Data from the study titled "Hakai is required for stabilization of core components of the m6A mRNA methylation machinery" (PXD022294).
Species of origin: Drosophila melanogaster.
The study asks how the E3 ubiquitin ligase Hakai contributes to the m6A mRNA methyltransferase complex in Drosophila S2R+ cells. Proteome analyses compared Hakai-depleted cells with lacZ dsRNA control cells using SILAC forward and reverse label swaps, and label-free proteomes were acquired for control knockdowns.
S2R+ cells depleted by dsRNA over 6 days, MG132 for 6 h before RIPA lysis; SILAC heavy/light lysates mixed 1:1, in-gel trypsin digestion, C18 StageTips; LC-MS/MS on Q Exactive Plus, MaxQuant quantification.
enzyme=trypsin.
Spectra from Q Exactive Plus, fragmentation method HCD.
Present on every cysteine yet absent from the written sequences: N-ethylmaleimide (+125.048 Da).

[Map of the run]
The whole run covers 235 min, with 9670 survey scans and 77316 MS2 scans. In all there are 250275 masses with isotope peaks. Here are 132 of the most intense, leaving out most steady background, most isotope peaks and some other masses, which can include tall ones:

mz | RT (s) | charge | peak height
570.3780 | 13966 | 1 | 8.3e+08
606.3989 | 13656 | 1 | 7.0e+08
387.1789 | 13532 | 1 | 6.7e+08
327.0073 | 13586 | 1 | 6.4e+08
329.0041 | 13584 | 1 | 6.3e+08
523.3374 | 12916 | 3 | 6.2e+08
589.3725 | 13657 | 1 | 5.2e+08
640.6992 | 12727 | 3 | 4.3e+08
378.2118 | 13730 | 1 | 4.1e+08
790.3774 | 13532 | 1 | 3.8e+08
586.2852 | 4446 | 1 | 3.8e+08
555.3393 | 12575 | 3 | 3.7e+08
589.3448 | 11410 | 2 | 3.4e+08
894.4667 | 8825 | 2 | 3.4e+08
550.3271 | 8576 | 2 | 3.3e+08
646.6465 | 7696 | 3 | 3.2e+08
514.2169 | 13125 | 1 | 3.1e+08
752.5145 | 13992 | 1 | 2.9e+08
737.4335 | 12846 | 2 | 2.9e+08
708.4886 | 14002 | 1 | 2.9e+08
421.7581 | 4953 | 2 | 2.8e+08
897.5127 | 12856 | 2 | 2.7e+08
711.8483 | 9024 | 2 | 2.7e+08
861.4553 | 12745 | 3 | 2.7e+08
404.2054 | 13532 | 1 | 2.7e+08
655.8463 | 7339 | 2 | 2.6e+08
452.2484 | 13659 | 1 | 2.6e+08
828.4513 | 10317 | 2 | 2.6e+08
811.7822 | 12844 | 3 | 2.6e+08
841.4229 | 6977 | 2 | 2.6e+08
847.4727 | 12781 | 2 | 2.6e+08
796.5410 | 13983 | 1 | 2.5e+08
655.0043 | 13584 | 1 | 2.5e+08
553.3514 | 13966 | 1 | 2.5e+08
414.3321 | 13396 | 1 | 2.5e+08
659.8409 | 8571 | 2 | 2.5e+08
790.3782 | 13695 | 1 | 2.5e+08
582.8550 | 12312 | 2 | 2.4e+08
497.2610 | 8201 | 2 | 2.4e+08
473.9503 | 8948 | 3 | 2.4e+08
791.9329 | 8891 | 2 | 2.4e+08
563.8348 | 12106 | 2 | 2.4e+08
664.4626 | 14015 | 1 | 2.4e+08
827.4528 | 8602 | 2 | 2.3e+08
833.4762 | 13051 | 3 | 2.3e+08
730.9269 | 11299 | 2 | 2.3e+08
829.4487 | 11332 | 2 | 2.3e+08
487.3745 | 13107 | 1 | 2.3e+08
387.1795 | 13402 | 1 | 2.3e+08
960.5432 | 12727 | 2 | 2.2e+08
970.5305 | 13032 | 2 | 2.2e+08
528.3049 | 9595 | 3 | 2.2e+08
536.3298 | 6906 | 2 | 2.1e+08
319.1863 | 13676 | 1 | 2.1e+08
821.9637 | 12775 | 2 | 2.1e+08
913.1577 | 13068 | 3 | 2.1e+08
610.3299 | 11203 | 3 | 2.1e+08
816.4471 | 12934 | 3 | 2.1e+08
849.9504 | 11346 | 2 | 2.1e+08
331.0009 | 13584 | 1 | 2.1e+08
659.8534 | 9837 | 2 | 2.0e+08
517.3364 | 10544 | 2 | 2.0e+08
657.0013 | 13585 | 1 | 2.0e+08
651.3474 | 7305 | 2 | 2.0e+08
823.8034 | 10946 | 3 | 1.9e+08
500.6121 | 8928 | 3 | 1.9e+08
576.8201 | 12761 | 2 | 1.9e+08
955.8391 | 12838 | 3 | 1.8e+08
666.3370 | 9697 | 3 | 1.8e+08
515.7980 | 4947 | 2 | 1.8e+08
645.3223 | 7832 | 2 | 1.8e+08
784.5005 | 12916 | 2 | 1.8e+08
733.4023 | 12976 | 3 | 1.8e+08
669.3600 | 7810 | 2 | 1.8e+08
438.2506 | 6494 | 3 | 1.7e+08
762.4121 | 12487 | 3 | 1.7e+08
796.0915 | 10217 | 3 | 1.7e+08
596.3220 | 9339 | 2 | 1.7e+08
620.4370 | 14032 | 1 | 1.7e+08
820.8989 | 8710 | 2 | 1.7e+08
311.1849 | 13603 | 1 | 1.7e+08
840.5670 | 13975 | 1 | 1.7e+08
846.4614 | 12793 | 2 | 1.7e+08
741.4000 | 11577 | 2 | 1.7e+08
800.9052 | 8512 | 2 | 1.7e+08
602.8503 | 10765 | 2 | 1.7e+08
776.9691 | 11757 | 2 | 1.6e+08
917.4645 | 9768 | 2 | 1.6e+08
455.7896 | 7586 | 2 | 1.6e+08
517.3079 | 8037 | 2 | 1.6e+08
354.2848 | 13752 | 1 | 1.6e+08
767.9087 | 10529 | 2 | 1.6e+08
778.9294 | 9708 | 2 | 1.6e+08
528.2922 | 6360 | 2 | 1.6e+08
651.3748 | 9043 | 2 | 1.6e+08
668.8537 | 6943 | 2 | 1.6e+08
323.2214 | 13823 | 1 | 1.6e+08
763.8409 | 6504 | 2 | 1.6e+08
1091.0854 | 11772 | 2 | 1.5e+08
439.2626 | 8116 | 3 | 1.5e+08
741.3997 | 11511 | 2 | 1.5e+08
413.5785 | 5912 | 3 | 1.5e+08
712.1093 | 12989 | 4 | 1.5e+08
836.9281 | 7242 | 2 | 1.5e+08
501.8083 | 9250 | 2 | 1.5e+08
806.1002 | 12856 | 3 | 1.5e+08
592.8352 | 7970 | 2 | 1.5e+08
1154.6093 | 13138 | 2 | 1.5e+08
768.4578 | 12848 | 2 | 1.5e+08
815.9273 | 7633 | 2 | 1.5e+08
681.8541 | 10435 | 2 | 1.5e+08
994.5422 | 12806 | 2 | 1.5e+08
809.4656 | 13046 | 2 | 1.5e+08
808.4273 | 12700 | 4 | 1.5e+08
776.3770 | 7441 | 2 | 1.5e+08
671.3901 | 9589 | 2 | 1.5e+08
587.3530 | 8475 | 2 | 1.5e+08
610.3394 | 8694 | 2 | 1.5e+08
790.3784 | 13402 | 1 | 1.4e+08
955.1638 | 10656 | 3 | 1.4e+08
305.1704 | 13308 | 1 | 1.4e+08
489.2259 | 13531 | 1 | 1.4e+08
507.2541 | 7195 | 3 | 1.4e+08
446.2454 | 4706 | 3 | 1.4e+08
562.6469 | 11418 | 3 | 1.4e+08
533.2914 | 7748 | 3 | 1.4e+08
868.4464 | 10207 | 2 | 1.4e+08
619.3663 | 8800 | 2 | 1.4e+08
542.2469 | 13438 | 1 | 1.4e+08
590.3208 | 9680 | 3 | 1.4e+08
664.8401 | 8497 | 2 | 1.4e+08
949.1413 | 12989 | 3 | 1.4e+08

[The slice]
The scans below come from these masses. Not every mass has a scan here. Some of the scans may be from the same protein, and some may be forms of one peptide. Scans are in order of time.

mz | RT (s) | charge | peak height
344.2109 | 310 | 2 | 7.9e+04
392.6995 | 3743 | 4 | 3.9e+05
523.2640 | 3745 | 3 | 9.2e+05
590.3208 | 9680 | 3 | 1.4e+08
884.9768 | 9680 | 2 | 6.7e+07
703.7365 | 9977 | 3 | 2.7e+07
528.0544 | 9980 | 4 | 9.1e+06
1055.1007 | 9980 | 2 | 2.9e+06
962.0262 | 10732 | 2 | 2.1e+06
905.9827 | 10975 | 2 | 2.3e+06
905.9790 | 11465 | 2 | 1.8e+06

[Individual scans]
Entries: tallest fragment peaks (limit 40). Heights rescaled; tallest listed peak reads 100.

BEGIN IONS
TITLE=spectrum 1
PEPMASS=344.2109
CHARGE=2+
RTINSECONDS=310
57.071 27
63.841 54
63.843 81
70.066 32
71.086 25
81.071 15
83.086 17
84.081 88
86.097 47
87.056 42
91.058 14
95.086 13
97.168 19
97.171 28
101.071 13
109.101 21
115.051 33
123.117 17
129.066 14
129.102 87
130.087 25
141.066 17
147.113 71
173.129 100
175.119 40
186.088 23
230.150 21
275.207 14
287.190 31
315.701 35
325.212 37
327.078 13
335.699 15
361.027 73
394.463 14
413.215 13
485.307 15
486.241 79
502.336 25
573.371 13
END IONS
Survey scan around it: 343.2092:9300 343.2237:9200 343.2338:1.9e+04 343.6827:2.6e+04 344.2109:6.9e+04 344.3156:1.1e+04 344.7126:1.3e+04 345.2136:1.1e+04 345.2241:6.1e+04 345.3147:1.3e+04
Top hit: GGANIKK (prob. 98%)
Annotated peaks:
ion	m/z
y1+ +K	147.113
y2+ +K	275.207
y4+ +NI	502.336
y5+ +A	573.371
y5++	287.190
y6++ +G	315.701
b2+ +GG	115.051
b3+ +A	186.088
b5+ +NI	413.215
y1-H2O+	129.102
y1-NH3+	130.087
y4-NH3+	485.307
a2+	87.056
parent-NH3++	335.699
immonium K-NH3	84.081
immonium L/I	86.097

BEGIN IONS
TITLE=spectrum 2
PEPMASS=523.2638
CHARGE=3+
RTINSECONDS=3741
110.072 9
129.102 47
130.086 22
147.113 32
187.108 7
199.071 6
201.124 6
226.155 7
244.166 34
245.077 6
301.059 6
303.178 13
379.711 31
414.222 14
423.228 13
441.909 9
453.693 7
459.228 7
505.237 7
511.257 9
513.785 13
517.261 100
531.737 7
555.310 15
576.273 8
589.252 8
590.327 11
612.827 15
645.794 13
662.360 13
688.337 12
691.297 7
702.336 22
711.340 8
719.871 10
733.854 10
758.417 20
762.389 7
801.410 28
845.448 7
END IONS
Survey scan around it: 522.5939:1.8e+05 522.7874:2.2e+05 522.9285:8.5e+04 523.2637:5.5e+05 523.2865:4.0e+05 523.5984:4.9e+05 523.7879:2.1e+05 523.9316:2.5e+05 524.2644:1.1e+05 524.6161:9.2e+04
Top hit: EDVDKCHKDLLK (prob. 90%)
Annotated peaks:
ion	m/z
y1+ +K	147.113
y8++	555.310
y9++ +D	612.827
y10++ +V	662.360
y10+++	441.909
y11++ +D	719.871
b2+ +ED	245.077
b11++	711.340
y1-H2O+	129.102
y1-NH3+	130.086
b8-H2O++	531.737
b9-H2O++	589.252
b10-H2O++	645.794
b11-H2O++	702.336
parent-H2O+++	517.261
immonium H	110.072

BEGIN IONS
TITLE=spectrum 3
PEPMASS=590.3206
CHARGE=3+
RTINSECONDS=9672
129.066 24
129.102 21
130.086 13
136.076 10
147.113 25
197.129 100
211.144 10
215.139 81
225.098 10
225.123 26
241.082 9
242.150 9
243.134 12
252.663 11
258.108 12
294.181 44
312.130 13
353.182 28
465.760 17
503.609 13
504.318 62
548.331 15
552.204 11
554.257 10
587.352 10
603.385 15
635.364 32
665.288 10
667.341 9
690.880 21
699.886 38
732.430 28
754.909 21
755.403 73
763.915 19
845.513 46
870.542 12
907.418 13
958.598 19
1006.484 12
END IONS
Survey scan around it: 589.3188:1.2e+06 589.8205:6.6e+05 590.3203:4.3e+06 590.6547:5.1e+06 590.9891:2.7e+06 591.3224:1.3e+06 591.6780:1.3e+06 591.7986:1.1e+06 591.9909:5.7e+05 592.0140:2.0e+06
Top hit: EIQESSHIIEVPIFK (prob. 99%)
Annotated peaks:
ion	m/z
y1+ +K	147.113
y2+ +F	294.181
y4+ +PI	504.318
y4++	252.663
y5+ +V	603.385
y6+ +E	732.430
y7+ +I	845.513
y8+ +I	958.598
y9++ +H	548.331
y11++ +SS	635.364
y12++ +E	699.886
y13++ +Q	763.915
b2+ +EI	243.134
y1-H2O+	129.102
y1-NH3+	130.086
y12-H2O++	690.880
y13-H2O++	754.909
y13-NH3++	755.403
b2-H2O+	225.123
b3-H2O+	353.182
b8-NH3+	907.418
a2+	215.139
internal-VP	197.129
internal-PI	211.144
internal-SH	225.098
internal-IQ	242.150
internal-QE	258.108
internal-SSH	312.130

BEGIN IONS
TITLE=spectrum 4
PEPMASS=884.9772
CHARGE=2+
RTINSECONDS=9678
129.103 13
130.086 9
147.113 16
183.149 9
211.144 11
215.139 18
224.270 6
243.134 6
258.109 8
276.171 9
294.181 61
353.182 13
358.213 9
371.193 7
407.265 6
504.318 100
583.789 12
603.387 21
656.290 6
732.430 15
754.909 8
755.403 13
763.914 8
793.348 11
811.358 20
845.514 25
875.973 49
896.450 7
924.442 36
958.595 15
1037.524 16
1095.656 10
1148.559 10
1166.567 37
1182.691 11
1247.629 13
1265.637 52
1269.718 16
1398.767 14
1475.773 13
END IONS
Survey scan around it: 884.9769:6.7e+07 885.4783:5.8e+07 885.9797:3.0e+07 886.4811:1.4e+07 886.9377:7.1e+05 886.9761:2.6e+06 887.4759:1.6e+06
Same neutral mass as scan 3, at another charge and at about the same time. The peaks in common include that scan's y1+, y2+, y4+, y5+, y6+, y7+, y8+ and y13++.
Top hit: EIQESSHIIEVPIFK (prob. 99%)
Annotated peaks:
ion	m/z
y1+ +K	147.113
y2+ +F	294.181
y3+ +I	407.265
y4+ +P	504.318
y5+ +V	603.387
y6+ +E	732.430
y7+ +I	845.514
y8+ +I	958.595
y9+ +H	1095.656
y10+ +S	1182.691
y11+ +S	1269.718
y12+ +E	1398.767
y13++ +Q	763.914
b2+ +EI	243.134
b3+ +Q	371.193
b7+	811.358
b8+ +I	924.442
b9+ +I	1037.524
b10+ +E	1166.567
b10++	583.789
b11+ +V	1265.637
b13+ +PI	1475.773
y1-H2O+	129.103
y1-NH3+	130.086
y2-H2O+	276.171
y13-H2O++	754.909
y13-NH3++	755.403
b3-H2O+	353.182
b6-H2O+	656.290
b7-H2O+	793.348
b10-H2O+	1148.559
b11-H2O+	1247.629
a2+	215.139
a8+	896.450
parent-H2O++	875.973
internal-PI-CO	183.149
internal-PI	211.144
internal-QE	258.109
internal-PIF	358.213

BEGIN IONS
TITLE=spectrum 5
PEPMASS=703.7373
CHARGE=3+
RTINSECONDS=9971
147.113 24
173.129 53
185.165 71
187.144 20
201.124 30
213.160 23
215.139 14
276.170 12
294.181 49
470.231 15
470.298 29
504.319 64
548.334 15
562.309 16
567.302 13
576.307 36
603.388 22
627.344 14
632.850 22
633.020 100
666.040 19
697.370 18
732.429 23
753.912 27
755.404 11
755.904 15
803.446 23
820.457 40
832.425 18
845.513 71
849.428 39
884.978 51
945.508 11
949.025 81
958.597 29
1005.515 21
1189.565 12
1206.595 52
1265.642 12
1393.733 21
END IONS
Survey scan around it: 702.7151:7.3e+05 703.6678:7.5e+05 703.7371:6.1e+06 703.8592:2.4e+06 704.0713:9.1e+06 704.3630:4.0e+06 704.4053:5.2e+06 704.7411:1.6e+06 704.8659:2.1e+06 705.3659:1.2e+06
Against scan 3, this peptide measures about 340.25 Da heavier. The peaks in common include that scan's y1+, y2+, y4+, y5+, y6+, y7+, y8+ and y9++.
Top hit: LVKEIQESSHIIEVPIFK (prob. 99%)
Annotated peaks:
ion	m/z
y1+ +K	147.113
y2+ +F	294.181
y4+ +PI	504.319
y5+ +V	603.388
y6+ +E	732.429
y7+ +I	845.513
y8+ +I	958.597
y9++ +H	548.334
y14++	820.457
y15++ +E	884.978
y16++ +K	949.025
y16+++	633.020
y17+++ +V	666.040
b2+ +LV	213.160
b4+ +KE	470.298
b10++	576.307
b11++ +I	632.850
b13++ +IE	753.912
b14++ +V	803.446
y2-H2O+	276.170
y13-NH3++	755.404
b10-H2O++	567.302
a2+	185.165
y13-NH3++ iso1	755.904

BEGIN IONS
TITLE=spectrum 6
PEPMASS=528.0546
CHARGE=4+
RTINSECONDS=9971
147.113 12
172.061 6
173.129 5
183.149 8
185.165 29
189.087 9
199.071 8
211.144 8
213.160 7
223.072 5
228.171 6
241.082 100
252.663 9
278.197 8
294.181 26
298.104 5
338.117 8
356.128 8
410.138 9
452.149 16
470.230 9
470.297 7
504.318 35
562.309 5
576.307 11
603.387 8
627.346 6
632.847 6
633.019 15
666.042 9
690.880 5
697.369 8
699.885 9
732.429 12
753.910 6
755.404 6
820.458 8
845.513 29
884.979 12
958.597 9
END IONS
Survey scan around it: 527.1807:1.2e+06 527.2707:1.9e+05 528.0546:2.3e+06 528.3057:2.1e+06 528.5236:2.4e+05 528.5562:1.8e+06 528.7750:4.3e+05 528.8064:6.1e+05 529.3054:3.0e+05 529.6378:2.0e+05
The same neutral mass as scan 5, in a different charge state and at about the same time. Recurring here: that scan's y5+, y6+, y7+, y8+, y14++, y15++, y16+++ and y17+++.
Top hit: LVKEIQESSHIIEVPIFK (prob. 99%)
Annotated peaks:
ion	m/z
y1+ +K	147.113
y2+ +F	294.181
y4+ +PI	504.318
y4++	252.663
y5+ +V	603.387
y6+ +E	732.429
y7+ +I	845.513
y8+ +I	958.597
y12++	699.885
y14++ +IQ	820.458
y15++ +E	884.979
y16+++ +K	633.019
y17+++ +V	666.042
b2+ +LV	213.160
b4+ +KE	470.297
b10++	576.307
b11++ +I	632.847
b13++ +IE	753.910
y12-H2O++	690.880
y13-NH3++	755.404
a2+	185.165
internal-PI-CO	183.149
internal-PI	211.144
internal-VK	228.171

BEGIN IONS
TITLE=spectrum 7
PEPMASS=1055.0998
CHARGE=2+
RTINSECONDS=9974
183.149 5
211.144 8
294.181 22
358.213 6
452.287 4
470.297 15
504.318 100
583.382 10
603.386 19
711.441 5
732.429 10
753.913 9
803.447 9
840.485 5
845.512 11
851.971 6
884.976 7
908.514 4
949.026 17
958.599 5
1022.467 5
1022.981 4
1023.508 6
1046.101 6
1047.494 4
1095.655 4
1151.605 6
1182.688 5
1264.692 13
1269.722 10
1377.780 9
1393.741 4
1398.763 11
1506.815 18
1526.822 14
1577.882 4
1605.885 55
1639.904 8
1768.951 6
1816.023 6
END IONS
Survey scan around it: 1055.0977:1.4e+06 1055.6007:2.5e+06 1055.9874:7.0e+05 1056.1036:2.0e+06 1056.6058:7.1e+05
The same neutral mass as scan 6, in a different charge state and at about the same time. The peaks in common include scan 6's b13++, y2+, y4+, y5+, y6+, y7+, y8+ and y15++.
Top hit: LVKEIQESSHIIEVPIFK (prob. 99%)
Annotated peaks:
ion	m/z
y2+ +FK	294.181
y4+ +PI	504.318
y5+ +V	603.386
y6+ +E	732.429
y7+ +I	845.512
y8+ +I	958.599
y9+ +H	1095.655
y10+ +S	1182.688
y11+ +S	1269.722
y12+ +E	1398.763
y13+ +Q	1526.822
y14+ +I	1639.904
y15+ +E	1768.951
y15++	884.976
y16++ +K	949.026
b4+	470.297
b5+ +I	583.382
b6+ +Q	711.441
b7+ +E	840.485
b10+ +SSH	1151.605
b11+ +I	1264.692
b12+ +I	1377.780
b13+ +E	1506.815
b13++	753.913
b14+ +V	1605.885
b14++	803.447
b15++ +P	851.971
b16+ +I	1816.023
b16++	908.514
b4-H2O+	452.287
a14+	1577.882
parent-H2O++	1046.101
internal-PI-CO	183.149
internal-PI	211.144
internal-PIF	358.213

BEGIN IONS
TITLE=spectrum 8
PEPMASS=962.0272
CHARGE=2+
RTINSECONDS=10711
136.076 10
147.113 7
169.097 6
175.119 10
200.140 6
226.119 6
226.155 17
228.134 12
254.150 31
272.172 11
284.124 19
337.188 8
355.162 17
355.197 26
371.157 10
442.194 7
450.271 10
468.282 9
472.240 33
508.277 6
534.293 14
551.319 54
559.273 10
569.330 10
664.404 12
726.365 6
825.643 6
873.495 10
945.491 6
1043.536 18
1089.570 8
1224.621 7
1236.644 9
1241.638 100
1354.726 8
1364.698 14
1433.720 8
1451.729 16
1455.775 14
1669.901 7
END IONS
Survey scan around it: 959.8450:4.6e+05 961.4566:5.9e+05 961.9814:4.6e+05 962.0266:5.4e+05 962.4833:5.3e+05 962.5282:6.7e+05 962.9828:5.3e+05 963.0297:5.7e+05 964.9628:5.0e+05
Top hit: (+26)-QVTITIPTPQENTDIVK (prob. 40%); else another sequence or form (prob. 60%)
Annotated peaks:
ion	m/z
y1+ +K	147.113
y9+	1043.536
y11+ +PT	1241.638
y12+ +I	1354.726
y13+ +T	1455.775
y15+ +TI	1669.901
b2+ +(+26)-QV	254.150
b3+ +T	355.197
b4+ +I	468.282
b5+ +T	569.330
y11-NH3+	1224.621
b3-H2O+	337.188
b4-H2O+	450.271
b5-H2O+	551.319
b6-H2O+	664.404
a2+	226.155
internal-PQ	226.119
internal-PQE	355.162

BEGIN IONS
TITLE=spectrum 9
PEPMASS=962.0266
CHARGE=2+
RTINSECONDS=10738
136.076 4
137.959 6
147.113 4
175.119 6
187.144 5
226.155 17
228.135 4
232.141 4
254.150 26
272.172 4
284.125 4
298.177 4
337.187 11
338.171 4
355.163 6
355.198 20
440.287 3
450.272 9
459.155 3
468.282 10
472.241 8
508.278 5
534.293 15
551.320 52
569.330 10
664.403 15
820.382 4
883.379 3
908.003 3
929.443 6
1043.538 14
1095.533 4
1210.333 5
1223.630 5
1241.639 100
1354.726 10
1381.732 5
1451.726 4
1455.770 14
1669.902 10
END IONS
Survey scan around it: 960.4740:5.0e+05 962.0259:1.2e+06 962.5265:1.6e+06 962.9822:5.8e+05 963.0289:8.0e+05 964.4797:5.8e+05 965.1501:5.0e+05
Top hit: (+26)-QVTITIPTPQENTDIVK (prob. 40%); else another sequence or form (prob. 60%)
Annotated peaks:
ion	m/z
y1+ +K	147.113
y9+	1043.538
y11+ +PT	1241.639
y12+ +I	1354.726
y13+ +T	1455.770
y15+ +TI	1669.902
b2+ +(+26)-QV	254.150
b3+ +T	355.198
b4+ +I	468.282
b5+ +T	569.330
y11-H2O+	1223.630
b3-H2O+	337.187
b3-NH3+	338.171
b4-H2O+	450.272
b5-H2O+	551.320
b6-H2O+	664.403
a2+	226.155
a4+	440.287
internal-PQE	355.163

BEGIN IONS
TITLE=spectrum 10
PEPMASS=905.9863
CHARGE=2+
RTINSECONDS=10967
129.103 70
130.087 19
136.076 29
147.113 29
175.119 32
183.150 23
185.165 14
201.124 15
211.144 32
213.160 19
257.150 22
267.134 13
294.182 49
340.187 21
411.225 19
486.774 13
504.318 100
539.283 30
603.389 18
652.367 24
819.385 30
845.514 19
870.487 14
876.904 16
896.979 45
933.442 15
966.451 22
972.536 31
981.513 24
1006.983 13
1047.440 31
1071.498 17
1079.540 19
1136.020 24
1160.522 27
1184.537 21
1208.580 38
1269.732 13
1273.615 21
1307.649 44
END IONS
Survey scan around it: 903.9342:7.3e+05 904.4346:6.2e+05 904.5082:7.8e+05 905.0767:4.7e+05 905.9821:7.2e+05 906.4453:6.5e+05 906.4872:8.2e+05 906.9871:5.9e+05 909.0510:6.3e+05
Against scan 3, this peptide measures about 42.02 Da heavier. Shared peaks include that scan's y1+, y2+, y4+, y5+ and y7+.
Top hit: (ac)-EIQESSHIIEVPIFK (prob. 75%); else another sequence or form (prob. 25%)
Annotated peaks:
ion	m/z
y1+ +K	147.113
y2+ +F	294.182
y4+ +PI	504.318
y5+ +V	603.389
y7+ +IE	845.514
y11+	1269.732
b8+	966.451
b9+ +I	1079.540
b10+ +E	1208.580
b11+ +V	1307.649
y1-H2O+	129.103
y1-NH3+	130.087
b2-H2O+	267.134
a2+	257.150
parent-H2O++	896.979
internal-PI-CO	183.150
internal-PI	211.144

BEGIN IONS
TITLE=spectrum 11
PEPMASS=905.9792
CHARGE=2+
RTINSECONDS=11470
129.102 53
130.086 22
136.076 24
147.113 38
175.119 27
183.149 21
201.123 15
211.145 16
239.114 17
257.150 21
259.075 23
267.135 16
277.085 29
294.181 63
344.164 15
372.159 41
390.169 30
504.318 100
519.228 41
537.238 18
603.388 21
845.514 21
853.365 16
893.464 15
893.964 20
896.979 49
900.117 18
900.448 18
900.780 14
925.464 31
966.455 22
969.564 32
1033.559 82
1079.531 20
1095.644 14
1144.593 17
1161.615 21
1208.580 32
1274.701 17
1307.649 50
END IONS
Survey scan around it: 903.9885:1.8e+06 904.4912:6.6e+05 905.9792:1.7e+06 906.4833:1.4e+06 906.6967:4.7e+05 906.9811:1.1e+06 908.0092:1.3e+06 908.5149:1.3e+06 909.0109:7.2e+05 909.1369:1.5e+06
Relative to scan 3, the neutral mass is about 42.00 Da heavier. Recurring here: scan 3's y1+, y2+, y4+, y5+ and y7+.
Top hit: (ac)-EIQESSHIIEVPIFK (prob. 70%); else another sequence or form (prob. 30%)
Annotated peaks:
ion	m/z
y1+ +K	147.113
y2+ +F	294.181
y4+ +PI	504.318
y5+ +V	603.388
y7+ +IE	845.514
b7+	853.365
b8+ +I	966.455
b9+ +I	1079.531
b10+ +E	1208.580
b11+ +V	1307.649
y1-H2O+	129.102
y1-NH3+	130.086
b2-H2O+	267.135
a2+	257.150
parent-H2O++	896.979
internal-PI-CO	183.149
internal-PI	211.145

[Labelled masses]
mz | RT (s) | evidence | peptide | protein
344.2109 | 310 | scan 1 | GGANIKK | Dp1
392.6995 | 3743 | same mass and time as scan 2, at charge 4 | EDVDKCHKDLLK | Dp1
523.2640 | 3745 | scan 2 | EDVDKCHKDLLK | Dp1
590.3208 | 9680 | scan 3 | EIQESSHIIEVPIFK | Dp1
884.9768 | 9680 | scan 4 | EIQESSHIIEVPIFK | Dp1
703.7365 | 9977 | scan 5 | LVKEIQESSHIIEVPIFK | Dp1
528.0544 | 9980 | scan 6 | LVKEIQESSHIIEVPIFK | Dp1
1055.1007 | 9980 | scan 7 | LVKEIQESSHIIEVPIFK | Dp1
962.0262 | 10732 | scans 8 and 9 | (+26)-QVTITIPTPQENTDIVK (only a guess) | Dp1, if the peptide is right
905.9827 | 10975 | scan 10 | (ac)-EIQESSHIIEVPIFK (uncertain) | Dp1, if the peptide is right
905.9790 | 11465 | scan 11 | (ac)-EIQESSHIIEVPIFK (uncertain) | Dp1, if the peptide is right

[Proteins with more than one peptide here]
- Scans 1, 2, 3, 4, 5, 6 and 7: 4 peptides of Dodeca-satellite-binding protein 1, isoform A (Dp1, Q7KN75). These scans cover residues 576-605 and 615-621 of its 1301 residues. Scans 8, 9, 10 and 11 may belong here too.